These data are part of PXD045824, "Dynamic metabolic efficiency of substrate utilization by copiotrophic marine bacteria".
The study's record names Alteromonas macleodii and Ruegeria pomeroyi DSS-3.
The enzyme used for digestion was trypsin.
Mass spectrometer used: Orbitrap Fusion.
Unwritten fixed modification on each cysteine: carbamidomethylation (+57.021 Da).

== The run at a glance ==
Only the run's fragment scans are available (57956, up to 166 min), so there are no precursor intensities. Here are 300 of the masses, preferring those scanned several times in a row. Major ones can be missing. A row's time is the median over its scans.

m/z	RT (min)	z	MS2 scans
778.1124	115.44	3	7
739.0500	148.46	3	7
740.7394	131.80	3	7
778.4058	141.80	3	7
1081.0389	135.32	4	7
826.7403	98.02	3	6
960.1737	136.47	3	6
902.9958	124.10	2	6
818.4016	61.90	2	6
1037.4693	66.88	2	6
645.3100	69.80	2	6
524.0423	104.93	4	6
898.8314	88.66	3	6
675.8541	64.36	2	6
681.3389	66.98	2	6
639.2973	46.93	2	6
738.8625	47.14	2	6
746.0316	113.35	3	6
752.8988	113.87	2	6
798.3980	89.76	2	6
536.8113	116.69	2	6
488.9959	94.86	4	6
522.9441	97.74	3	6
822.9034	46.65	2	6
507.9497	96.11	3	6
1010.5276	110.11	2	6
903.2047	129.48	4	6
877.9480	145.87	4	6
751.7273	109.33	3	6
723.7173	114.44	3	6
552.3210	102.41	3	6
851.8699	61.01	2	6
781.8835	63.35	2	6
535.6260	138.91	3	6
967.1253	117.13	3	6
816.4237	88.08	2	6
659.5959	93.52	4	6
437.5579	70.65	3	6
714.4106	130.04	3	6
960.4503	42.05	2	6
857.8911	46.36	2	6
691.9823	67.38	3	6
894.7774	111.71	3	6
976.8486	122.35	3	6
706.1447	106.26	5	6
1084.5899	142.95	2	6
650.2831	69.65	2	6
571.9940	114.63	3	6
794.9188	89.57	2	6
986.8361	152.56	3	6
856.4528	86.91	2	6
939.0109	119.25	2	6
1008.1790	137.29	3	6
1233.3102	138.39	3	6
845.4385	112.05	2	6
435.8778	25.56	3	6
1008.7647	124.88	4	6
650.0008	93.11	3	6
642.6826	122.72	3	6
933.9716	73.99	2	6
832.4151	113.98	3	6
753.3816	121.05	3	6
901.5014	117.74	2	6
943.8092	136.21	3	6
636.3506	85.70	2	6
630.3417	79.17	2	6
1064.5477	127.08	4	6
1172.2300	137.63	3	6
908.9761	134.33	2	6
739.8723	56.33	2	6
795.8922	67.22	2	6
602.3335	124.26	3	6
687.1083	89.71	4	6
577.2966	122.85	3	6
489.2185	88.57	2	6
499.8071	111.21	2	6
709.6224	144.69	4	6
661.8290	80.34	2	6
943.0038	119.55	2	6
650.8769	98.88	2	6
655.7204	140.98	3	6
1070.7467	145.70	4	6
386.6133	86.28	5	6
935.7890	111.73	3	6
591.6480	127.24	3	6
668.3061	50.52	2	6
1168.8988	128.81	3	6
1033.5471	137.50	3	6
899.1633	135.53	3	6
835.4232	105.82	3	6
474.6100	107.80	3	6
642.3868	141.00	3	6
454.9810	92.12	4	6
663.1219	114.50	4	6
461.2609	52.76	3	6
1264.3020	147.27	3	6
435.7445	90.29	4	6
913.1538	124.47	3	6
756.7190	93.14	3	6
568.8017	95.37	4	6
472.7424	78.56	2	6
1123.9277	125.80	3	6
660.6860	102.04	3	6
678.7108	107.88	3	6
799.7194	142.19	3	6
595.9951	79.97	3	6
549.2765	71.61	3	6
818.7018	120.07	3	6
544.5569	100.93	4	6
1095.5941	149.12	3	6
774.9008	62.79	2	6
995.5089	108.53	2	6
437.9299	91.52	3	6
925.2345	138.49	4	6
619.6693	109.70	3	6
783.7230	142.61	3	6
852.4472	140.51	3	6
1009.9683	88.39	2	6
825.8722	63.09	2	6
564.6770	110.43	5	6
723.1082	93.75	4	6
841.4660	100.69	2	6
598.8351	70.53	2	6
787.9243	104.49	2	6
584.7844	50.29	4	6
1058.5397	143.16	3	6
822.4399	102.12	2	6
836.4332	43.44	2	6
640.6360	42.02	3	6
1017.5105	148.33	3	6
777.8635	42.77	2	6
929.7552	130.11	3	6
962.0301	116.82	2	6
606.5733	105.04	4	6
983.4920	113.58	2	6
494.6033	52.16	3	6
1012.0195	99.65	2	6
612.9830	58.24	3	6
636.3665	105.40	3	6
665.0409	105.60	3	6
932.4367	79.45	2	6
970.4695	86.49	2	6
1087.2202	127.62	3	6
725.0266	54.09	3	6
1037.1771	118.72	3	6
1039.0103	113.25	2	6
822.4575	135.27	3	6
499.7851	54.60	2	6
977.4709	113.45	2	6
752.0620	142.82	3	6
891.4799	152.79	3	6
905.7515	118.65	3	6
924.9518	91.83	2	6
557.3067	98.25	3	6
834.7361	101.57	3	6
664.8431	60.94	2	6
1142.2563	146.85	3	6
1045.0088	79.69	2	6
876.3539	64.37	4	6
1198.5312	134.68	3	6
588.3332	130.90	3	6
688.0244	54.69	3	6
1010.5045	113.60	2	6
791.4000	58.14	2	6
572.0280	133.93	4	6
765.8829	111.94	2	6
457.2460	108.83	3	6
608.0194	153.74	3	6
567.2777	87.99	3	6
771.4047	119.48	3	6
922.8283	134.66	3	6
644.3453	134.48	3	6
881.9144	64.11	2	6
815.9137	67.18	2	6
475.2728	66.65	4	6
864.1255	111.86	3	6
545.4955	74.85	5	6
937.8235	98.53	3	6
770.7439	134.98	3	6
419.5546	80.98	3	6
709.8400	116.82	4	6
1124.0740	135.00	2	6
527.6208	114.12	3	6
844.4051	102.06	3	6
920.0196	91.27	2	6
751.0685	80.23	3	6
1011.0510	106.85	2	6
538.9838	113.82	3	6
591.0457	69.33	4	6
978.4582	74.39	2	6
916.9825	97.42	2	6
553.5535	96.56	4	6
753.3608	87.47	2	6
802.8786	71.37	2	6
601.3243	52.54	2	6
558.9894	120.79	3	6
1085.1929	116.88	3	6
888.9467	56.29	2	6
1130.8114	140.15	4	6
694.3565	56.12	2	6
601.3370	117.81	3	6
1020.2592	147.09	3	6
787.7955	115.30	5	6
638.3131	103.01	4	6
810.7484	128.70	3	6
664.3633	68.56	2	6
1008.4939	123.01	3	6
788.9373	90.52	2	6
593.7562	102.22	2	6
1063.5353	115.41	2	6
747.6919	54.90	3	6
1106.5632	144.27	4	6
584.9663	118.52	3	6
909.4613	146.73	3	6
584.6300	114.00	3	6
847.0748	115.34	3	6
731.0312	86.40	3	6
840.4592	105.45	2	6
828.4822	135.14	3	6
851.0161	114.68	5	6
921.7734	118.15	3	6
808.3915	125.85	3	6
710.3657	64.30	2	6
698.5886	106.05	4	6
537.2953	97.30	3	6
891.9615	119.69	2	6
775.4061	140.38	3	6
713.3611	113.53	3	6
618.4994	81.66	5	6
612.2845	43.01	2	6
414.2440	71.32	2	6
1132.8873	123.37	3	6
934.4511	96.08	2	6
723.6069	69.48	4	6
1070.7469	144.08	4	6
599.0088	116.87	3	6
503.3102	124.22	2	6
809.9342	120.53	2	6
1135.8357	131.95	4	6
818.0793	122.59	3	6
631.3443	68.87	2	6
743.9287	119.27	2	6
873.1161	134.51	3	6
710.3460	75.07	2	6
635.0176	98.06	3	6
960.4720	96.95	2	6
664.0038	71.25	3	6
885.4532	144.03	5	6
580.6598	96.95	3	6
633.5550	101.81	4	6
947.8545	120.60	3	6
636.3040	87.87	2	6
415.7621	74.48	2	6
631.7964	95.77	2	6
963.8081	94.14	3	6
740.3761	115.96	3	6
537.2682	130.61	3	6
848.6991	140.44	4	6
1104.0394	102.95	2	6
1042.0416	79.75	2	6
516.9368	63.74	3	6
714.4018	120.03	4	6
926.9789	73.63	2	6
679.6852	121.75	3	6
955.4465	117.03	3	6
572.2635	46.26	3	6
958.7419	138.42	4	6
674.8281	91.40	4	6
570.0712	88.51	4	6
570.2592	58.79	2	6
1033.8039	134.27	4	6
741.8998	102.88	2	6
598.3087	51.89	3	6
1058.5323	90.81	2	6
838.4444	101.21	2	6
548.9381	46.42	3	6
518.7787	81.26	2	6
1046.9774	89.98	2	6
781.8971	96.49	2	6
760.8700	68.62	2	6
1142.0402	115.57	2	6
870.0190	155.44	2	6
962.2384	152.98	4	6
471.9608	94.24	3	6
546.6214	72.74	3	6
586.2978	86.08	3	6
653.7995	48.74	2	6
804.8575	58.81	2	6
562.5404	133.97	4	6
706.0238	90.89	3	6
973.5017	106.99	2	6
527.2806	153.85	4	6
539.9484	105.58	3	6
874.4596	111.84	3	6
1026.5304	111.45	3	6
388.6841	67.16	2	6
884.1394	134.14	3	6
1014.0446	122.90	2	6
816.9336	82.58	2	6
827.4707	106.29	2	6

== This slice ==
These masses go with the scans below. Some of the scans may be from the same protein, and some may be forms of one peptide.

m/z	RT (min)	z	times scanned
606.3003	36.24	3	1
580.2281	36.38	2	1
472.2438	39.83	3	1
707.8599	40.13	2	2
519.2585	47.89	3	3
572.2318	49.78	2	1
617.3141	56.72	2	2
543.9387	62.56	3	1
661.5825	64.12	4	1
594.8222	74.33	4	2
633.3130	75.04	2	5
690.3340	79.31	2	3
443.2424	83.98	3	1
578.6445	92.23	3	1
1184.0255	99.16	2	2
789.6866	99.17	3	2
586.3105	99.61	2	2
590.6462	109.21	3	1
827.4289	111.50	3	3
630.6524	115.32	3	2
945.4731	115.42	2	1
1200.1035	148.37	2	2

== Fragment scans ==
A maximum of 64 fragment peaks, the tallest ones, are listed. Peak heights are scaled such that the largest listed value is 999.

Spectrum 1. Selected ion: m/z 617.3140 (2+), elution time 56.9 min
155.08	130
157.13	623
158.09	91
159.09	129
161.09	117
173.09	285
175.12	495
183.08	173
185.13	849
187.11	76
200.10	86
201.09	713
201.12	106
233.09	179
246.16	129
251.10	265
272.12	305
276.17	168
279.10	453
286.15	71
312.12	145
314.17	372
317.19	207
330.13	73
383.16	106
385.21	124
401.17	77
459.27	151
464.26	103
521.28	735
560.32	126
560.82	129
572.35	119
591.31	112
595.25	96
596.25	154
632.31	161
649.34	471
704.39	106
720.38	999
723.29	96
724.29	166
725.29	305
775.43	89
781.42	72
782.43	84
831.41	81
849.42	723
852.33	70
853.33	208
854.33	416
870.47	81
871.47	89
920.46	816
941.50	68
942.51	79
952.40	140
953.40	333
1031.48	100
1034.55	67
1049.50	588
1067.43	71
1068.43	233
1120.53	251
Candidate: LAEAEAQGFAAR (confidence 99%)
Explained peaks: 157.13 a2 | 158.09 y1-17 | 173.09 internal AE-28 | 175.12 y1 | 183.08 internal AE-18 | 185.13 b2 | 200.10 internal AQ | 201.09 internal AE | 246.16 y2 | 272.12 internal AEA | 312.12 internal EAE-18 | 314.17 b3 | 317.19 y3 | 330.13 internal EAE | 385.21 b4 | 401.17 internal AEAE | 464.26 y4 | 521.28 y5 | 632.31 y6-17 | 649.34 y6 | 720.38 y7 | 831.41 y8-18 | 849.42 y8 | 920.46 y9 | 1031.48 y10-18 | 1049.50 y10 | 1120.53 y11

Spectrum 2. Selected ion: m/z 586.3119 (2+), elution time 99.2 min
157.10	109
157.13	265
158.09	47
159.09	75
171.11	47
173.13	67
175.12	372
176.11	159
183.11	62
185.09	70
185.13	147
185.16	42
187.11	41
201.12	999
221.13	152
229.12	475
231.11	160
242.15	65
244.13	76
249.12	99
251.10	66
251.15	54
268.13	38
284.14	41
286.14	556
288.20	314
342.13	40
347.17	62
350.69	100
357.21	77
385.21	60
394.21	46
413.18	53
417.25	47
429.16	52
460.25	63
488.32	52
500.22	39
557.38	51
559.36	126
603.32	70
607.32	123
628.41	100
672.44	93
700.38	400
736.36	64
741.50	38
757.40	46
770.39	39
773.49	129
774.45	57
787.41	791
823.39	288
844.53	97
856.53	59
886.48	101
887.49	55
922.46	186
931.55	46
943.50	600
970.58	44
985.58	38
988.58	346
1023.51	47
Candidate: DLGVSPWEIR (confidence 90%)
Explained peaks: 157.10 internal GV | 158.09 y1-17 | 159.09 imm(W) | 171.11 internal LG | 175.12 y1 | 185.09 internal SP | 187.11 internal VS | 201.12 a2 | 229.12 b2 | 244.13 internal GVS | 268.13 b3-18 | 284.14 internal PW | 286.14 b3 | 288.20 y2 | 350.69 y5(2+) | 357.21 a4 | 385.21 b4 | 394.21 y6(2+) | 413.18 internal PWE | 417.25 y3 | 500.22 internal SPWE | 603.32 y4 | 700.38 y5 | 770.39 y6-17 | 787.41 y6 | 886.48 y7 | 943.50 y8
Probable second peptide in the scan: ALGSATLALLSR (2+, m/z 586.85): 185.13 b2 | 242.15 b3 | 488.32 y4 | 559.36 y5 | 672.44 y6 | 844.53 y8 | 931.55 y9 | 988.58 y10

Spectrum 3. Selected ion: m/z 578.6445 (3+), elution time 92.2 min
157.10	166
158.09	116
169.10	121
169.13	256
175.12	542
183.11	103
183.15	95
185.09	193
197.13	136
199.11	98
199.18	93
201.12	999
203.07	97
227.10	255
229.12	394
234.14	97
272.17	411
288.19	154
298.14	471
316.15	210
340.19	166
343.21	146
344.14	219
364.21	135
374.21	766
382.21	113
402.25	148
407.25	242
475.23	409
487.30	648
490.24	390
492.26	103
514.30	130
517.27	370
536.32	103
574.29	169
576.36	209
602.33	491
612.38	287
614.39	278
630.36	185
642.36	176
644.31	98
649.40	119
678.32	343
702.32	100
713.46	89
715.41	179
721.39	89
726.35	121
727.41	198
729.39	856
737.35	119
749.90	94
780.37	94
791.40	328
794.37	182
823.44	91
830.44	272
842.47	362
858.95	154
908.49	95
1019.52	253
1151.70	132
Candidate: SPVAHGEILDLDLGAAR (confidence 99%)
Explained peaks: 157.10 a2 | 158.09 y1-17 | 175.12 y1 | 185.09 b2 | 374.21 y4 | 487.30 y5 | 492.26 b5 | 602.33 y6 | 678.32 b7 | 715.41 y7 | 791.40 b8 | 830.44 y8 | 1019.52 b10
Probable second peptide in the scan: DLDAPAPEIVVPELKK (3+, m/z 578.66): 229.12 b2 | 344.14 b3 | 614.39 y5 | 713.46 y6 | 1151.70 y10

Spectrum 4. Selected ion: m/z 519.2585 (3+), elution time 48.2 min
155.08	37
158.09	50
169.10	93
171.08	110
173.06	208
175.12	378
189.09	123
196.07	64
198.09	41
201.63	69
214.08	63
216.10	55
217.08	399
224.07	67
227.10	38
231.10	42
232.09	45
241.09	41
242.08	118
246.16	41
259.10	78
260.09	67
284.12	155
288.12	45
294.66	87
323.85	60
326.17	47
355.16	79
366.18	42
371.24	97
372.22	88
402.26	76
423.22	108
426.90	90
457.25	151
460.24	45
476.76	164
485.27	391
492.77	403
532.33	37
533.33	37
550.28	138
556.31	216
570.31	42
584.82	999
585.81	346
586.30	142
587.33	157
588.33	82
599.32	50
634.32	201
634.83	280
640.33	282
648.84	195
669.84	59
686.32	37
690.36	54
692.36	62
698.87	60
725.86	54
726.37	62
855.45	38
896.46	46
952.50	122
Candidate: DGSQGAAPERPMLAR (confidence 99%)
Explained peaks: 158.09 y1-17 | 169.10 internal AP | 173.06 b2 | 175.12 y1 | 198.09 internal SQ-18 | 216.10 internal SQ | 227.10 internal PE | 232.09 a3 | 242.08 b3-18 | 246.16 y2 | 260.09 b3 | 372.22 y6(2+) | 476.76 y8-17(2+) | 485.27 y8(2+) | 556.31 y10(2+) | 570.31 y5-17 | 584.82 y11(2+) | 587.33 y5 | 640.33 y12-17(2+) | 648.84 y12(2+) | 692.36 y13(2+) | 855.45 y7-17 | 952.50 y8-17

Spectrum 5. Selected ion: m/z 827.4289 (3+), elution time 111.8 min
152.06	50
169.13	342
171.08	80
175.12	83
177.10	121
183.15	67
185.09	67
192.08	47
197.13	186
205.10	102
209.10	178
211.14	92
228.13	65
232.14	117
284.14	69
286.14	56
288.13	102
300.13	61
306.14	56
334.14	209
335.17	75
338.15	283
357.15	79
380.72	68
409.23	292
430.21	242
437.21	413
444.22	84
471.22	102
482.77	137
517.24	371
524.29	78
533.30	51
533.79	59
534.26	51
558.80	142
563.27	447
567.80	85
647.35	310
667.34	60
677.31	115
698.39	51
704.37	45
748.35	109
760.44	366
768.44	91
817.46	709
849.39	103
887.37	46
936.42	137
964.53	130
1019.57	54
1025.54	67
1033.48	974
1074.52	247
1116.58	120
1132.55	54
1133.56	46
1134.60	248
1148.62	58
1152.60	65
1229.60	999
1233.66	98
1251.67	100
Candidate: AHEVPIIGFTSVPVPSTANPMGMK (confidence 99%)
Explained peaks: 169.13 internal VP-28 | 177.10 internal GF-28 | 183.15 internal PI-28 | 185.09 internal PS | 197.13 internal VP | 205.10 internal GF | 209.10 b2 | 211.14 internal PI | 286.14 internal PST | 288.13 internal GFT-18 | 306.14 internal GFT | 335.17 y3 | 338.15 b3 | 380.72 b7(2+) | 409.23 b8(2+) | 437.21 b4 | 471.22 internal PSTAN | 482.77 b9(2+) | 517.24 y10(2+) | 524.29 b10-18(2+) | 534.26 b5 | 563.27 y5 | 567.80 b11-18(2+) | 647.35 b6 | 677.31 y6 | 748.35 y7 | 760.44 b7 | 817.46 b8 | 849.39 y8 | 936.42 y9 | 964.53 b9 | 1033.48 y10 | 1132.55 y11 | 1134.60 b11-18 | 1152.60 b11 | 1229.60 y12 | 1233.66 b12-18 | 1251.67 b12

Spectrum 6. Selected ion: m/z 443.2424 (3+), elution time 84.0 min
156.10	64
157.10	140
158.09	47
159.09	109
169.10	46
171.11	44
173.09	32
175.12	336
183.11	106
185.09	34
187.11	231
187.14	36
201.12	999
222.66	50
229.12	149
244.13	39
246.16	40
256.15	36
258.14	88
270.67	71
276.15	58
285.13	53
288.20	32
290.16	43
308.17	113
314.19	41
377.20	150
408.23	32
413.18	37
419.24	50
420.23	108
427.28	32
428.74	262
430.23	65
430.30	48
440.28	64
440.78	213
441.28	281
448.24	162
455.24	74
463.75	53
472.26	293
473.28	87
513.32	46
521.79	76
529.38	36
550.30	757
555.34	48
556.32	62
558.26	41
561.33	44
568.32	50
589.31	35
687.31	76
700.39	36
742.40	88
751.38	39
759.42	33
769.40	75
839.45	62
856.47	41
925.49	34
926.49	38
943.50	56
Relative to scan 2, this peptide measures about 156.10 Da heavier. Recurring here: scan 2's b2 and y1. Moved by the same mass, divided by the ion's charge: that scan's y4 to 759.42 (y5 here), y5 to 856.47 (y6 here), y5(2+) to 428.74 (y6(2+) here), y6 to 943.50 (y7 here), y6(2+) to 472.26 (y7(2+) here).
Candidate: DLGVSPWEIRR (confidence 99%)
Explained peaks: 157.10 internal GV | 158.09 y1-17 | 159.09 imm(W) | 169.10 internal VS-18 | 175.12 y1 | 185.09 internal SP | 187.11 internal VS | 201.12 a2 | 222.66 y3(2+) | 229.12 b2 | 244.13 internal GVS | 258.14 a3 | 413.18 internal PWE | 420.23 y6-17(2+) | 427.28 y3-17 | 428.74 y6(2+) | 463.75 y7-17(2+) | 472.26 y7(2+) | 521.79 y8(2+) | 550.30 y9(2+) | 555.34 y4-18 | 556.32 y4-17 | 742.40 y5-17 | 759.42 y5 | 839.45 y6-17 | 856.47 y6 | 926.49 y7-17 | 943.50 y7
Probable second peptide in the scan: GLHFLSNLATEK (3+, m/z 443.91): 171.11 b2 | 276.15 y2 | 308.17 b3 | 377.20 y3 | 448.24 y4 | 455.24 b4 | 561.33 y5 | 568.32 b5 | 769.40 b7

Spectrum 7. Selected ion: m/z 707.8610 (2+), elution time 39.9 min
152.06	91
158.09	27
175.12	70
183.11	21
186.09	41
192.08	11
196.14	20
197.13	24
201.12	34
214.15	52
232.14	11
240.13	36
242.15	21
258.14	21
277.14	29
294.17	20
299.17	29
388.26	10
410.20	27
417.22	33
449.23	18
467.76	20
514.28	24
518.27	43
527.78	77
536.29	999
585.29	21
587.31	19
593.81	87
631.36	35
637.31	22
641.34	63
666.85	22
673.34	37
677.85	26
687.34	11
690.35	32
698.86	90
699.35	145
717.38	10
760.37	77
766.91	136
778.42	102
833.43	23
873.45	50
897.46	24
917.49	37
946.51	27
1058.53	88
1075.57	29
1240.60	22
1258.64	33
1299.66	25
Candidate: VEDHRFLTGQGR (confidence 99%)
Explained peaks: 158.09 y1-17 | 175.12 y1 | 186.09 internal GQ | 201.12 a2 | 232.14 y2 | 294.17 internal HR | 417.22 y4 | 449.23 b7(2+) | 467.76 y8(2+) | 518.27 y5 | 527.78 y9-17(2+) | 536.29 y9(2+) | 585.29 y10-17(2+) | 593.81 y10(2+) | 631.36 y6 | 637.31 b5 | 698.86 precursor-18(2+) | 699.35 precursor-17(2+) | 778.42 y7 | 897.46 b7 | 917.49 y8-17 | 1240.60 b11

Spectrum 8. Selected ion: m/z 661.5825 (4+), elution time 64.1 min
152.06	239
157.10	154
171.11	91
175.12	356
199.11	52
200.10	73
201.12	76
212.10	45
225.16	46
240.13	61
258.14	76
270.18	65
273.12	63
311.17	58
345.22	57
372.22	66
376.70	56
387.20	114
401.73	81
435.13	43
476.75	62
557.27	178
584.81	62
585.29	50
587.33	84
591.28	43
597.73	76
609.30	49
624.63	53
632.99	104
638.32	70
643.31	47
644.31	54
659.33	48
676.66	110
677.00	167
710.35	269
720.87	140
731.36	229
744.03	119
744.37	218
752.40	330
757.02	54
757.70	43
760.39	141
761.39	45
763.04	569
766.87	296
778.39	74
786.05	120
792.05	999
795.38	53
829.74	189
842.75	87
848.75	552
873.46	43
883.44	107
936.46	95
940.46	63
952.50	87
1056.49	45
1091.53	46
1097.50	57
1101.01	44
Relative to scan 4, this peptide measures about 1087.55 Da heavier. Shared peaks include scan 4's y1, y5, y6(2+) and y11(2+).
Candidate: VGLSGTTMANRDGSQGAAPERPMLAR (confidence 99%)
Explained peaks: 157.10 b2 | 171.11 internal GL | 175.12 y1 | 200.10 internal GAA | 201.12 internal LS | 240.13 internal AAP | 258.14 internal GLS | 270.18 b3 | 273.12 internal GSQ | 372.22 y6(2+) | 476.75 y8-17(2+) | 584.81 y11(2+) | 587.33 y5 | 609.30 y17(3+) | 632.99 y18(3+) | 676.66 y19(3+) | 677.00 y19(3+) isotope | 710.35 y20(3+) | 720.87 y14(2+) | 744.03 y21(3+) | 744.37 y21(3+) isotope | 763.04 y22(3+) | 778.39 y15(2+) | 792.05 y23(3+) | 829.74 y24(3+) | 848.75 y25(3+) | 940.46 y18-17(2+) | 952.50 y8-17 | 1056.49 y20-17(2+)

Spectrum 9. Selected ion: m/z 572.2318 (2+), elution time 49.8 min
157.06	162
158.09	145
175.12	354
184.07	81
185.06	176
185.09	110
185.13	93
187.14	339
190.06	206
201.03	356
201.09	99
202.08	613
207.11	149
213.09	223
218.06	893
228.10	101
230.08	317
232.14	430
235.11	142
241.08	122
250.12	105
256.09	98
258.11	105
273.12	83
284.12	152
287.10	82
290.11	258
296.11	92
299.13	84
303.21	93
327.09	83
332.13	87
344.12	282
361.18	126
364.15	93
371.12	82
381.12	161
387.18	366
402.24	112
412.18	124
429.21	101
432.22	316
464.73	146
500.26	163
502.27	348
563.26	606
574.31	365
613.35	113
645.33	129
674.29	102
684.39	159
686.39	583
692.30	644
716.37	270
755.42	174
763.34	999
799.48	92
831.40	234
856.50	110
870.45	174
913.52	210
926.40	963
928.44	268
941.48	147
Candidate: GCYAEMAEGR (confidence 99%)
Explained peaks: 158.09 y1-17 | 175.12 y1 | 190.06 a2 | 218.06 b2 | 232.14 y2 | 258.11 internal AEG | 332.13 internal AEM | 361.18 y3 | 364.15 internal YAE | 381.12 b3 | 432.22 y4 | 563.26 y5 | 674.29 y6-18 | 692.30 y6 | 763.34 y7 | 926.40 y8

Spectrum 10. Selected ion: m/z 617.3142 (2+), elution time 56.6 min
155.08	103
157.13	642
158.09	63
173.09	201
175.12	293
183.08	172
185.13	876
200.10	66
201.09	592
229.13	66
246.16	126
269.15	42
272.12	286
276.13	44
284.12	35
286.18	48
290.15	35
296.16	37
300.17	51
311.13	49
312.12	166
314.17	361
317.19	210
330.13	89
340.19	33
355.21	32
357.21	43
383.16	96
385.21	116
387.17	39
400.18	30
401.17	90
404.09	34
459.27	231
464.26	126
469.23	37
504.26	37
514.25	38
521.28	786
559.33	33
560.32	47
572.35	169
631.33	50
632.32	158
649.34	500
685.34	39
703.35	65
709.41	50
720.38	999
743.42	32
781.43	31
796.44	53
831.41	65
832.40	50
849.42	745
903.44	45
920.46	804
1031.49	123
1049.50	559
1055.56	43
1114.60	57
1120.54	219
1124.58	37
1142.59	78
The same precursor as scan 1 and at about the same time. The peaks in common include scan 1's y4, y5, y6, y7, y8, y9, y10 and y11.
Candidate: LAEAEAQGFAAR (confidence 99%)
Explained peaks: 157.13 a2 | 158.09 y1-17 | 173.09 internal AE-28 | 175.12 y1 | 183.08 internal AE-18 | 185.13 b2 | 200.10 internal AQ | 201.09 internal AE | 229.13 y2-17 | 246.16 y2 | 272.12 internal AEA | 276.13 internal GFA | 286.18 a3 | 290.15 internal FAA | 296.16 b3-18 | 300.17 y3-17 | 312.12 internal EAE-18 | 314.17 b3 | 317.19 y3 | 330.13 internal EAE | 357.21 a4 | 385.21 b4 | 400.18 internal AEAQ | 401.17 internal AEAE | 464.26 y4 | 504.26 y5-17 | 514.25 b5 | 521.28 y5 | 632.32 y6-17 | 649.34 y6 | 703.35 y7-17 | 720.38 y7 | 831.41 y8-18 | 832.40 y8-17 | 849.42 y8 | 903.44 y9-17 | 920.46 y9 | 1031.49 y10-18 | 1049.50 y10 | 1120.54 y11

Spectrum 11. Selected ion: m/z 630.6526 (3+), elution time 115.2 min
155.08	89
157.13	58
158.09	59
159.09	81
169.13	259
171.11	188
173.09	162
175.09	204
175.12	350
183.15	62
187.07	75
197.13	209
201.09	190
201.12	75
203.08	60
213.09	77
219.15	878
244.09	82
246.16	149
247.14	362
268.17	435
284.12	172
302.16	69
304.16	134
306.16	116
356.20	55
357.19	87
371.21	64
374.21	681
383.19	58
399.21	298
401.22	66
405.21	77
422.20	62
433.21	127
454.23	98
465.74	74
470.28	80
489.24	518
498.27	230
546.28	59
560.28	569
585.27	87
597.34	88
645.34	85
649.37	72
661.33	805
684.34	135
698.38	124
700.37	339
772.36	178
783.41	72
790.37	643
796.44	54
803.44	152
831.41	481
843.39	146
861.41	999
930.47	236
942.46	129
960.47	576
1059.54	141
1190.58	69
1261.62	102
Candidate: FVGEPVAMVVAETADQAR (confidence 99%)
Explained peaks: 155.08 internal TA-18 | 158.09 y1-17 | 169.13 internal PV-28 | 171.11 internal VA | 173.09 internal TA | 175.12 y1 | 187.07 internal GE | 197.13 internal PV | 201.09 internal AE | 203.08 internal AM | 219.15 a2 | 244.09 internal DQ | 246.16 y2 | 247.14 b2 | 268.17 internal PVA | 284.12 internal GEP | 304.16 b3 | 356.20 y3-18 | 357.19 y3-17 | 374.21 y3 | 383.19 internal VGEP | 399.21 internal PVAM | 401.22 internal VAMV | 405.21 a4 | 422.20 y8-18(2+) | 433.21 b4 | 489.24 y4 | 498.27 internal PVAMV | 560.28 y5 | 597.34 internal PVAMVV | 661.33 y6 | 700.37 b7 | 772.36 y7-18 | 790.37 y7 | 831.41 b8 | 843.39 y8-18 | 861.41 y8 | 930.47 b9 | 942.46 y9-18 | 960.47 y9 | 1059.54 y10 | 1190.58 y11 | 1261.62 y12

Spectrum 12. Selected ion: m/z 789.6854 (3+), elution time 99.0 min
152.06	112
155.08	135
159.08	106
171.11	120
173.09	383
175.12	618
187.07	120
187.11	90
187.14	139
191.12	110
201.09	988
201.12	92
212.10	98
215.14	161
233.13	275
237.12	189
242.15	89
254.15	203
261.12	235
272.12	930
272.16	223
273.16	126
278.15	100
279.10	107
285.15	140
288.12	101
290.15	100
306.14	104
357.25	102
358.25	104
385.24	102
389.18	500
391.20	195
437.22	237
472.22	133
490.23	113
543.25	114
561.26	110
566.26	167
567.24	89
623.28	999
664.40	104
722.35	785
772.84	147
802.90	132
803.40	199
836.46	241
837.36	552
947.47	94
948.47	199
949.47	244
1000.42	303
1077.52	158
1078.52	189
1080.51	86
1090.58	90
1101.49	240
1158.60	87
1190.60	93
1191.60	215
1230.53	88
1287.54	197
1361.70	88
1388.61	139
Candidate: AEAFPYQTATGETYDVGEFDR (confidence 99%)
Explained peaks: 159.08 internal TG | 173.09 a2 | 175.12 y1 | 187.07 internal GE | 201.09 b2 | 233.13 internal PY-28 | 261.12 internal PY | 272.12 b3 | 279.10 internal YD | 288.12 internal TGE | 290.15 y2 | 389.18 internal PYQ | 437.22 y3 | 490.23 internal PYQT | 566.26 y4 | 623.28 y5 | 722.35 y6 | 1000.42 y8 | 1101.49 y9 | 1230.53 y10 | 1287.54 y11

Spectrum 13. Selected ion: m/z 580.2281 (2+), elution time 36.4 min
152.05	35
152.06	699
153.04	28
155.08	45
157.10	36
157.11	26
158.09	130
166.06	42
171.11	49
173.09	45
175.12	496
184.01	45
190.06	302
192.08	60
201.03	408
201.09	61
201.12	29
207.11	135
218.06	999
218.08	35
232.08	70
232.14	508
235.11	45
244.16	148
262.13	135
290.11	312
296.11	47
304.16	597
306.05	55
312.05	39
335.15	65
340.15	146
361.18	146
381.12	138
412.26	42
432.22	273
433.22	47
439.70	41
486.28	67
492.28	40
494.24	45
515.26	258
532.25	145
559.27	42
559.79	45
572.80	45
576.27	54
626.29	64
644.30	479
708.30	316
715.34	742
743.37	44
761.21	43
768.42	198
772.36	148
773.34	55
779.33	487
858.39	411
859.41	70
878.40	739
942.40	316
Against scan 9, this peptide measures about 15.99 Da heavier. Shared peaks include scan 9's b2, b3, y1, y2, y3 and y4. Shifted by that mass: that scan's y6 to 708.30, y7 to 779.33, y8 to 942.40.
Candidate: GCYAEM(+15.99)AEGR (confidence 99%)
Explained peaks: 157.11 y1-18 | 158.09 y1-17 | 175.12 y1 | 190.06 a2 | 218.06 b2 | 232.14 y2 | 361.18 y3 | 381.12 b3 | 432.22 y4 | 515.26 y5-64 | 644.30 y6-64 | 708.30 y6 | 715.34 y7-64 | 779.33 y7 | 878.40 y8-64 | 942.40 y8

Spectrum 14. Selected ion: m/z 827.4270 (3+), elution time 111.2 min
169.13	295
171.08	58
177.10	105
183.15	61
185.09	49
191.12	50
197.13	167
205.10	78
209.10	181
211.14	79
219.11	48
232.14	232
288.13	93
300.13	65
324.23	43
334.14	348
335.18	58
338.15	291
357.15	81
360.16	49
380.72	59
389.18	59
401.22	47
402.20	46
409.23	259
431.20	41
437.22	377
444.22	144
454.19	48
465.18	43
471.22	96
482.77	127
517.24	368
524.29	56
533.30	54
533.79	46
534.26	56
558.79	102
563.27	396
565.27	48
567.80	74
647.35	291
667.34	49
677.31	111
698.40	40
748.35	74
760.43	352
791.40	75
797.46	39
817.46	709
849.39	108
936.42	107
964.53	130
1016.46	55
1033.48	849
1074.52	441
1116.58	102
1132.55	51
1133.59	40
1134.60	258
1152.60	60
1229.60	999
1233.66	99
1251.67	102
Same precursor as scan 5. Recurring here: that scan's y5, y6, y7, y8, y10, y10(2+), y11 and y12.
Candidate: AHEVPIIGFTSVPVPSTANPMGMK (confidence 99%)
Explained peaks: 169.13 internal VP-28 | 177.10 internal GF-28 | 183.15 internal PI-28 | 185.09 internal PS | 197.13 internal VP | 205.10 internal GF | 209.10 b2 | 211.14 internal PI | 219.11 b4(2+) | 324.23 internal PII | 335.18 y3 | 338.15 b3 | 380.72 b7(2+) | 409.23 b8(2+) | 437.22 b4 | 471.22 internal PSTAN | 482.77 b9(2+) | 517.24 y10(2+) | 524.29 b10-18(2+) | 534.26 b5 | 563.27 y5 | 567.80 b11-18(2+) | 647.35 b6 | 677.31 y6 | 748.35 y7 | 760.43 b7 | 817.46 b8 | 849.39 y8 | 964.53 b9 | 1016.46 y10-17 | 1033.48 y10 | 1132.55 y11 | 1134.60 b11-18 | 1152.60 b11 | 1229.60 y12 | 1233.66 b12-18 | 1251.67 b12

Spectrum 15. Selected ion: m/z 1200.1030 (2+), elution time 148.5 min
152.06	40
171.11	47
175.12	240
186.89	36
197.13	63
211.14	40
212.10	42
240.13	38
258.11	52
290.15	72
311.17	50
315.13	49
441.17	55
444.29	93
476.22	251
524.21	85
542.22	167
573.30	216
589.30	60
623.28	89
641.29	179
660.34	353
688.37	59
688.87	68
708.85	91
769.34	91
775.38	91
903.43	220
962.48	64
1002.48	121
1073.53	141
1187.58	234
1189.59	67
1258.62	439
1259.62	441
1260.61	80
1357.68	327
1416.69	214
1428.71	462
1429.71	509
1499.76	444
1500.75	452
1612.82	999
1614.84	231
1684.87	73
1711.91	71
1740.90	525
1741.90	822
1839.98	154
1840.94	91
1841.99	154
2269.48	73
Candidate: GSGEAGTVGALAAVANAVQDAIWDR (confidence 99%)
Explained peaks: 171.11 internal AV | 175.12 y1 | 258.11 internal GEA | 290.15 y2 | 315.13 internal QDA | 441.17 b6-18 | 476.22 y3 | 542.22 b7-18 | 589.30 y4 | 641.29 b8-18 | 660.34 y5 | 769.34 b10-18 | 775.38 y6 | 903.43 y7 | 962.48 y19-17(2+) | 1002.48 y8 | 1073.53 y9 | 1187.58 y10 | 1258.62 y11 | 1259.62 y11 isotope | 1357.68 y12 | 1428.71 y13 | 1429.71 y13 isotope | 1499.76 y14 | 1612.82 y15 | 1740.90 y17 | 1741.90 y17 isotope | 1839.98 y18

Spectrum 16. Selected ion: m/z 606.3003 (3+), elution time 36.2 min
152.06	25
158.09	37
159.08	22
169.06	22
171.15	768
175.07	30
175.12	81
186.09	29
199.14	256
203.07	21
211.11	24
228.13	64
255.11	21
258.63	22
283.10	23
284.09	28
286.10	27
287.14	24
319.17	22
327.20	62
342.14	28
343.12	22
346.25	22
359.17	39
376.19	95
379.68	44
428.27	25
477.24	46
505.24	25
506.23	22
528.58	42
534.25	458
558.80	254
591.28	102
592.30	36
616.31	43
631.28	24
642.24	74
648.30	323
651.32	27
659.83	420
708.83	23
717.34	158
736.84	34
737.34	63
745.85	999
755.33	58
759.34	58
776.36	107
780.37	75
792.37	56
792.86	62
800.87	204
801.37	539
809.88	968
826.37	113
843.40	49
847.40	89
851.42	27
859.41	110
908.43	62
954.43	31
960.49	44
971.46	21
Candidate: VVQGDSDRIAQGGGTGGSR (confidence 99%)
Explained peaks: 158.09 y1-17 | 159.08 internal GT | 171.15 a2 | 175.07 internal DS-28 | 175.12 y1 | 186.09 internal QG | 199.14 b2 | 203.07 internal DS | 228.13 internal VQ | 258.63 y6-18(2+) | 287.14 y7-18(2+) | 319.17 y3 | 327.20 b3 | 359.17 y4-17 | 376.19 y4 | 379.68 y9-18(2+) | 477.24 y5 | 558.80 y12(2+) | 591.28 y7 | 616.31 y13(2+) | 631.28 y8-17 | 648.30 y8 | 659.83 y14(2+) | 708.83 y15-17(2+) | 717.34 y15(2+) | 736.84 y16-18(2+) | 737.34 y16-17(2+) | 745.85 y16(2+) | 759.34 y9-17 | 776.36 y9 | 800.87 y17-18(2+) | 801.37 y17-17(2+) | 809.88 y17(2+) | 847.40 y10 | 859.41 y18(2+) | 960.49 y11

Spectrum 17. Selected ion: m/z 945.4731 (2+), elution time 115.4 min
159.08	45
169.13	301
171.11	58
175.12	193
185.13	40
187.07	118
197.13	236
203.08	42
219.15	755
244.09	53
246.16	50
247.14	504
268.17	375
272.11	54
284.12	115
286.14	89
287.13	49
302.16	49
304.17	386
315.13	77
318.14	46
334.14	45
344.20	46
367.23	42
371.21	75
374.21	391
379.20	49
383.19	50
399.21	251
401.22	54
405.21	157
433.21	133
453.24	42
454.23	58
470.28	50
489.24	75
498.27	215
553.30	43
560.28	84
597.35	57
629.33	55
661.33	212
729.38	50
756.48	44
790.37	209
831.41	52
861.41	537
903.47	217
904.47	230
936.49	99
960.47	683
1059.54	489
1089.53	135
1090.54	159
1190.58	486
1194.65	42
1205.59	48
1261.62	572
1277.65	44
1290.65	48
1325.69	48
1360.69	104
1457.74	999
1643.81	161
The same neutral mass as scan 11, in a different charge state and at about the same time. Recurring here: that scan's y5, y6, y7, y8, y9, y10, y11 and y12.
Candidate: FVGEPVAMVVAETADQAR (confidence 99%)
Explained peaks: 159.08 internal GE-28 | 169.13 internal PV-28 | 171.11 internal VA | 175.12 y1 | 187.07 internal GE | 197.13 internal PV | 203.08 internal AM | 219.15 a2 | 244.09 internal DQ | 246.16 y2 | 247.14 b2 | 268.17 internal PVA | 284.12 internal GEP | 286.14 internal VGE | 304.17 b3 | 315.13 internal ADQ | 374.21 y3 | 383.19 internal VGEP | 399.21 internal PVAM | 401.22 internal VAMV | 405.21 a4 | 433.21 b4 | 489.24 y4 | 498.27 internal PVAMV | 560.28 y5 | 629.33 b6 | 661.33 y6 | 729.38 y14(2+) | 790.37 y7 | 831.41 b8 | 861.41 y8 | 960.47 y9 | 1059.54 y10 | 1190.58 y11 | 1261.62 y12 | 1360.69 y13 | 1457.74 y14 | 1643.81 y16

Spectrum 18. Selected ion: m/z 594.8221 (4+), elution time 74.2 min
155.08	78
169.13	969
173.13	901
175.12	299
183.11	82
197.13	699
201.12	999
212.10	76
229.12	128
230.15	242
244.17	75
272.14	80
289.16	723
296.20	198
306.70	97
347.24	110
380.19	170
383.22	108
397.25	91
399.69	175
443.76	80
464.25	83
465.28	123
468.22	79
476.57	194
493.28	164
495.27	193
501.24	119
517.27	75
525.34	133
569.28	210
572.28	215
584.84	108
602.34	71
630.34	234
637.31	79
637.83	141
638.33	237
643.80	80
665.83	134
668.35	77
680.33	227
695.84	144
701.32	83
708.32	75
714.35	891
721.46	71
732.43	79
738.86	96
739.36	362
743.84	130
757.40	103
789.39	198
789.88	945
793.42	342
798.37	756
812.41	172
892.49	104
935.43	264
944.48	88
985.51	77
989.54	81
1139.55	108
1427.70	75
Candidate: DLPVVTKPVPGGPAIHPEAPDNR (confidence 99%)
Explained peaks: 175.12 y1 | 201.12 a2 | 212.10 internal PGG | 229.12 b2 | 272.14 y2-17 | 289.16 y2 | 296.20 internal PVV | 380.19 internal PGGPA | 399.69 y7(2+) | 468.22 y8(2+) | 476.57 y14(3+) | 493.28 internal PGGPAI | 501.24 y4 | 525.34 internal PVVTK | 572.28 y5 | 602.34 b18(3+) | 637.31 y12(2+) | 665.83 y13(2+) | 701.32 y6 | 714.35 y14(2+) | 798.37 y7 | 812.41 y16(2+) | 935.43 y8 | 1427.70 y14

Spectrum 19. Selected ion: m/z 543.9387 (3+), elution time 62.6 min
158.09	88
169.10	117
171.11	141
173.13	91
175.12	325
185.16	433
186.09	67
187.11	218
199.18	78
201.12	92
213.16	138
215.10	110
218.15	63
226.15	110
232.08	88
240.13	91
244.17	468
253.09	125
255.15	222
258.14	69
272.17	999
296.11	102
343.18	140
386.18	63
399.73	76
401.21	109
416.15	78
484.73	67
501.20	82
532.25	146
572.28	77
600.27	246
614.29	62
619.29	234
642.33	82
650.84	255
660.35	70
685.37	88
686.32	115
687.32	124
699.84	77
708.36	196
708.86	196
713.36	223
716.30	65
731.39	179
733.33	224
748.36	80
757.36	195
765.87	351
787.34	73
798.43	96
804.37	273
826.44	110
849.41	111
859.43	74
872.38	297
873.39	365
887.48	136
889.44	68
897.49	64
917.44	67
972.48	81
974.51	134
Candidate: VDDNRIIANSMEPR (confidence 99%)
Explained peaks: 158.09 y1-17 | 175.12 y1 | 186.09 internal AN | 187.11 a2 | 215.10 b2 | 255.15 y2-17 | 272.17 y2 | 386.18 internal DNR | 401.21 y3 | 501.20 internal DDNR | 532.25 y4 | 572.28 a5 | 600.27 b5 | 619.29 y5 | 642.33 y11-17(2+) | 650.84 y11(2+) | 685.37 a6 | 699.84 y12-17(2+) | 708.36 y12(2+) | 708.86 y12(2+) isotope | 713.36 b6 | 716.30 y6-17 | 733.33 y6 | 757.36 y13-17(2+) | 765.87 y13(2+) | 787.34 y7-17 | 804.37 y7 | 826.44 b7 | 897.49 b8 | 917.44 y8

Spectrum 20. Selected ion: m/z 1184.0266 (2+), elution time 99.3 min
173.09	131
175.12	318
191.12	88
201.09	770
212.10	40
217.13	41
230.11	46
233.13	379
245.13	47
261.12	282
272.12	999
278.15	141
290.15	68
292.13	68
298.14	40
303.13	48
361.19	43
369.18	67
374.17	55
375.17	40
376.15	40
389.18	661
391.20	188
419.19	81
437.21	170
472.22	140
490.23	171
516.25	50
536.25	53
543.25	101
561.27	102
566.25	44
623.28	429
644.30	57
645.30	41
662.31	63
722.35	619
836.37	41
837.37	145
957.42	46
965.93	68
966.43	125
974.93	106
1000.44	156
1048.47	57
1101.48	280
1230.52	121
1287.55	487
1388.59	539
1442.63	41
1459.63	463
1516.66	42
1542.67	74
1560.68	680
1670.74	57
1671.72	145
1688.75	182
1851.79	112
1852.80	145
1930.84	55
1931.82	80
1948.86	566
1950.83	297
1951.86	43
The same neutral mass as scan 12, in a different charge state and at about the same time. Shared peaks include scan 12's y3, y4, y5, y6, y8, y9, y10 and y11.
Candidate: AEAFPYQTATGETYDVGEFDR (confidence 99%)
Explained peaks: 173.09 a2 | 175.12 y1 | 201.09 b2 | 212.10 internal QT-18 | 217.13 internal FP-28 | 230.11 internal QT | 233.13 internal PY-28 | 245.13 internal FP | 261.12 internal PY | 272.12 b3 | 290.15 y2 | 292.13 internal YQ | 389.18 internal PYQ | 391.20 a4 | 419.19 b4 | 437.21 y3 | 490.23 internal PYQT | 516.25 b5 | 536.25 internal FPYQ | 561.27 internal PYQTA | 566.25 y4 | 623.28 y5 | 662.31 internal PYQTAT | 722.35 y6 | 837.37 y7 | 965.93 y17-18(2+) | 966.43 y17-17(2+) | 974.93 y17(2+) | 1000.44 y8 | 1048.47 y18(2+) | 1101.48 y9 | 1230.52 y10 | 1287.55 y11 | 1388.59 y12 | 1459.63 y13 | 1542.67 y14-18 | 1560.68 y14 | 1670.74 y15-18 | 1671.72 y15-17 | 1688.75 y15 | 1851.79 y16 | 1852.80 y16 isotope | 1930.84 b18 | 1931.82 y17-17 | 1948.86 y17

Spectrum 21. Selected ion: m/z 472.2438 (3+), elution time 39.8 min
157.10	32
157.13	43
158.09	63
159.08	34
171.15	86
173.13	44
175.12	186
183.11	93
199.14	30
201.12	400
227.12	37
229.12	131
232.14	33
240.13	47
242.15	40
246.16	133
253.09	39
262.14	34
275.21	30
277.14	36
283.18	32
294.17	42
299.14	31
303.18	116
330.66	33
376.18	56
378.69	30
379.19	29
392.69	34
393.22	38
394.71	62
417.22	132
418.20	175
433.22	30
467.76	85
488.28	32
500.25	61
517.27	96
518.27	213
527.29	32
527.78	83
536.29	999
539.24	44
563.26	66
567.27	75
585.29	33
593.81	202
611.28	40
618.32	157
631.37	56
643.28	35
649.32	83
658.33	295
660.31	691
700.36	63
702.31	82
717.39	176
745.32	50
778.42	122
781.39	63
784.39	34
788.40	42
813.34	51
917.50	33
Same neutral mass as scan 7, in a different charge state and at about the same time. Shared peaks include scan 7's y1, y2, y4, y5, y7, y8(2+), y9(2+) and y10(2+).
Candidate: VEDHRFLTGQGR (confidence 99%)
Explained peaks: 158.09 y1-17 | 159.08 internal TG | 175.12 y1 | 201.12 a2 | 229.12 b2 | 232.14 y2 | 253.09 internal DH | 294.17 internal HR | 392.69 b6(2+) | 417.22 y4 | 467.76 y8(2+) | 518.27 y5 | 527.29 y9-18(2+) | 527.78 y9-17(2+) | 536.29 y9(2+) | 585.29 y10-17(2+) | 593.81 y10(2+) | 649.32 y11-18(2+) | 658.33 y11(2+) | 778.42 y7 | 917.50 y8-17

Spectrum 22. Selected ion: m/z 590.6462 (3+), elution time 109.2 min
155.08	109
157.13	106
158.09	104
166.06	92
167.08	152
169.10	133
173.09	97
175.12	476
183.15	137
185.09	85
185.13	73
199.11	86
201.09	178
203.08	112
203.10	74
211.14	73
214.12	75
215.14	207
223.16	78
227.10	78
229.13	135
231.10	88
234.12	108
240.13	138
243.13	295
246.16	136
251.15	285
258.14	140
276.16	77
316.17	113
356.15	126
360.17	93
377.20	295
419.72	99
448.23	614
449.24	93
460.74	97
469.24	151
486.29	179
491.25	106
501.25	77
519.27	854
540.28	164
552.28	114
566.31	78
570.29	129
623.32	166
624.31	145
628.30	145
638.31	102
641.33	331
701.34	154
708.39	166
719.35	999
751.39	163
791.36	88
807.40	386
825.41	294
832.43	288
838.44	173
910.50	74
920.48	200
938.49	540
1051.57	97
Candidate: APGSNLTPSLLEAAAMAR (confidence 99%)
Explained peaks: 155.08 internal PG | 158.09 y1-17 | 167.08 internal PS-18 | 169.10 b2 | 173.09 internal EA-28 | 175.12 y1 | 185.09 internal PS | 199.11 internal TP | 201.09 internal EA | 203.08 internal AM | 214.12 internal AAA | 215.14 internal LT | 229.13 y2-17 | 243.13 internal LE | 246.16 y2 | 360.17 y3-17 | 377.20 y3 | 448.23 y4 | 469.24 internal PGSNL | 519.27 y5 | 540.28 b6 | 570.29 internal PGSNLT | 623.32 b7-18 | 641.33 b7 | 701.34 y7-18 | 719.35 y7 | 807.40 b9-18 | 825.41 b9 | 832.43 y8 | 910.50 a10 | 920.48 b10-18 | 938.49 b10 | 1051.57 b11
Probable second peptide in the scan: LHPAFANLTEAEMIKDGLSAPLHSGAEK (5+, m/z 590.31): 251.15 b2 | 276.16 y2 | 491.25 y5 | 628.30 y6 | 751.39 b7 | 838.44 y8

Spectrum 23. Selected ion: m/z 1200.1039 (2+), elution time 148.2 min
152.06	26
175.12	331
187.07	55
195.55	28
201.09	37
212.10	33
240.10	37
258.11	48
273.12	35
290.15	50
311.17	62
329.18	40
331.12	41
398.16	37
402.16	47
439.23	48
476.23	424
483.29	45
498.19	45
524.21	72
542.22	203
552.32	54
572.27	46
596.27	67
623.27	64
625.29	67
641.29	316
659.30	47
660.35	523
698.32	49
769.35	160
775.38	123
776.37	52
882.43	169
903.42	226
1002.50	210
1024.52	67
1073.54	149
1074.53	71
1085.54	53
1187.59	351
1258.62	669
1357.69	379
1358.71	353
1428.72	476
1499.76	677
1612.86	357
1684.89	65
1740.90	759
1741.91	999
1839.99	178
Same precursor as scan 15 and at about the same time. Recurring here: scan 15's y10, y11, y12, y13, y14, y15, y17 and y18.
Candidate: GSGEAGTVGALAAVANAVQDAIWDR (confidence 99%)
Explained peaks: 175.12 y1 | 187.07 internal GE | 201.09 internal EA | 240.10 internal GEA-18 | 258.11 internal GEA | 273.12 y2-17 | 290.15 y2 | 329.18 internal AGTV | 331.12 b4 | 402.16 b5 | 476.23 y3 | 542.22 b7-18 | 572.27 y4-17 | 641.29 b8-18 | 659.30 b8 | 660.35 y5 | 698.32 b9-18 | 769.35 b10-18 | 775.38 y6 | 882.43 b11-18 | 903.42 y7 | 1002.50 y8 | 1024.52 b13-18 | 1073.54 y9 | 1187.59 y10 | 1258.62 y11 | 1357.69 y12 | 1428.72 y13 | 1499.76 y14 | 1612.86 y15 | 1740.90 y17 | 1741.91 y17 isotope | 1839.99 y18

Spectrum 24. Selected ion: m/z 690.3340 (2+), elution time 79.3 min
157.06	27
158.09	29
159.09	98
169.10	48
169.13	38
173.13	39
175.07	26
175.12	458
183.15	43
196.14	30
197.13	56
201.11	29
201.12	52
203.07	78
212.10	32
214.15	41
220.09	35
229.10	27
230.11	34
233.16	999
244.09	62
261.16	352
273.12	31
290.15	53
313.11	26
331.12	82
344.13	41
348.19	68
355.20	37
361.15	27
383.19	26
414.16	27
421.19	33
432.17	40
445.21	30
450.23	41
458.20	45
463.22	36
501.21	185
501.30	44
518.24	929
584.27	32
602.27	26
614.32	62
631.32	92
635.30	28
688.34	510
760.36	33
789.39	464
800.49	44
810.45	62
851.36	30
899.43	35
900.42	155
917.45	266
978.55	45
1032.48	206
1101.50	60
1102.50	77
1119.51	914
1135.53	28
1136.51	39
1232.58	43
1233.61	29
Candidate: FLSDQTGLPMDR (confidence 99%)
Explained peaks: 158.09 y1-17 | 173.13 internal LS-28 | 175.07 internal SD-28 | 175.12 y1 | 201.11 internal PM-28 | 201.12 internal LS | 203.07 internal SD | 212.10 internal QT-18 | 229.10 internal PM | 230.11 internal QT | 233.16 a2 | 244.09 internal DQ | 261.16 b2 | 273.12 y2-17 | 290.15 y2 | 313.11 internal SDQ-18 | 331.12 internal SDQ | 344.13 internal PMD | 348.19 b3 | 421.19 y3 | 432.17 internal SDQT | 445.21 b4-18 | 450.23 y8-18(2+) | 463.22 b4 | 501.21 y4-17 | 518.24 y4 | 631.32 y5 | 688.34 y6 | 789.39 y7 | 899.43 y8-18 | 900.42 y8-17 | 917.45 y8 | 1032.48 y9 | 1101.50 y10-18 | 1102.50 y10-18 isotope | 1119.51 y10 | 1232.58 y11

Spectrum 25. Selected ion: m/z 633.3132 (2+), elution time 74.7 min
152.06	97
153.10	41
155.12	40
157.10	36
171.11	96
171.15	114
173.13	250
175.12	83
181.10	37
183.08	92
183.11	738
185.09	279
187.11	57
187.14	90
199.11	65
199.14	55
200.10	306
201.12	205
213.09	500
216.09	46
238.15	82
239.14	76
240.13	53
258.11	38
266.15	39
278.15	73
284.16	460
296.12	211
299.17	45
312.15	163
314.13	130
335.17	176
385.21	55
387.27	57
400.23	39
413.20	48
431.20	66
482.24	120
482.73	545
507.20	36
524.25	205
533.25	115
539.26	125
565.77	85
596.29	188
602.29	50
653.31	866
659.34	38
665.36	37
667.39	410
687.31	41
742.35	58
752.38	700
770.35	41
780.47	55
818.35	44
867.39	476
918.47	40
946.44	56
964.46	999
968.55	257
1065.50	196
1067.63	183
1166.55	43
Candidate: VTTPDVGGGFGMK (confidence 99%)
Explained peaks: 157.10 internal VG | 171.11 internal TP-28 | 173.13 a2 | 181.10 internal TP-18 | 183.11 b2-18 | 185.09 internal PD-28 | 199.11 internal TP | 201.12 b2 | 213.09 internal PD | 278.15 y2 | 284.16 b3-18 | 296.12 internal TPD-18 | 312.15 internal PDV | 314.13 internal TPD | 335.17 y3 | 413.20 internal TPDV | 482.24 y4 | 482.73 y10(2+) | 524.25 y11-18(2+) | 533.25 y11(2+) | 539.26 y5 | 596.29 y6 | 653.31 y7 | 752.38 y8 | 946.44 y10-18 | 964.46 y10 | 1065.50 y11 | 1166.55 y12
Probable second peptide in the scan: AQVTSLPGLGAPR (2+, m/z 633.86): 175.12 y1 | 200.10 b2 | 299.17 b3 | 400.23 y4 | 667.39 y7 | 780.47 y8 | 968.55 y10

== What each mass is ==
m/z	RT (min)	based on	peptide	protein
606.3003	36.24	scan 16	VVQGDSDRIAQGGGTGGSR	Xanthine dehydrogenase family protein, large subunit (Q5LP33)
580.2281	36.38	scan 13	GCYAEM(+15.99)AEGR	Xanthine dehydrogenase family protein, large subunit (Q5LP33)
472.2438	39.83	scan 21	VEDHRFLTGQGR	Xanthine dehydrogenase family protein, large subunit (Q5LP33)
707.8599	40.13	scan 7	VEDHRFLTGQGR	Xanthine dehydrogenase family protein, large subunit (Q5LP33)
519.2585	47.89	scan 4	DGSQGAAPERPMLAR	Xanthine dehydrogenase family protein, large subunit (Q5LP33)
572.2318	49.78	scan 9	GCYAEMAEGR	Xanthine dehydrogenase family protein, large subunit (Q5LP33)
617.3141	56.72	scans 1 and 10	LAEAEAQGFAAR	Xanthine dehydrogenase family protein, large subunit (Q5LP33)
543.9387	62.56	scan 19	VDDNRIIANSMEPR	Xanthine dehydrogenase family protein, large subunit (Q5LP33)
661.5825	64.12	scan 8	VGLSGTTMANRDGSQGAAPERPMLAR	Xanthine dehydrogenase family protein, large subunit (Q5LP33)
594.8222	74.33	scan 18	DLPVVTKPVPGGPAIHPEAPDNR	Xanthine dehydrogenase family protein, large subunit (Q5LP33)
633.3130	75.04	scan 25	VTTPDVGGGFGMK	Xanthine dehydrogenase family protein, large subunit (Q5LP33)
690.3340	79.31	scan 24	FLSDQTGLPMDR	Xanthine dehydrogenase family protein, large subunit (Q5LP33)
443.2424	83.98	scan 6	DLGVSPWEIRR	Xanthine dehydrogenase family protein, large subunit (Q5LP33)
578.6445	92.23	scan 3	SPVAHGEILDLDLGAAR	Xanthine dehydrogenase family protein, large subunit (Q5LP33)
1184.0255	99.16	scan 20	AEAFPYQTATGETYDVGEFDR	Xanthine dehydrogenase family protein, large subunit (Q5LP33)
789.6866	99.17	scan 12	AEAFPYQTATGETYDVGEFDR	Xanthine dehydrogenase family protein, large subunit (Q5LP33)
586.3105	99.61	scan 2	DLGVSPWEIR	Xanthine dehydrogenase family protein, large subunit (Q5LP33)
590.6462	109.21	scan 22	APGSNLTPSLLEAAAMAR	Xanthine dehydrogenase family protein, large subunit (Q5LP33)
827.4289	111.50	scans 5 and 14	AHEVPIIGFTSVPVPSTANPMGMK	Xanthine dehydrogenase family protein, large subunit (Q5LP33)
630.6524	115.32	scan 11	FVGEPVAMVVAETADQAR	Xanthine dehydrogenase family protein, large subunit (Q5LP33)
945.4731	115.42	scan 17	FVGEPVAMVVAETADQAR	Xanthine dehydrogenase family protein, large subunit (Q5LP33)
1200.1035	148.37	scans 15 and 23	GSGEAGTVGALAAVANAVQDAIWDR	Xanthine dehydrogenase family protein, large subunit (Q5LP33)

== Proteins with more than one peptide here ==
- Scans 1, 2, 3, 4, 5, 6, 7, 8, 9, 10, 11, 12, 13, 14, 15, 16, 17, 18, 19, 20, 21, 22, 23, 24 and 25: 18 peptides of Xanthine dehydrogenase family protein, large subunit (SPO3019, Q5LP33). These scans cover residues 13-24, 42-58, 79-104, 109-126, 138-160, 187-210, 240-252, 385-395, 401-421, 425-436, 496-507, 510-528, 572-589 and 689-737 of its 763 residues.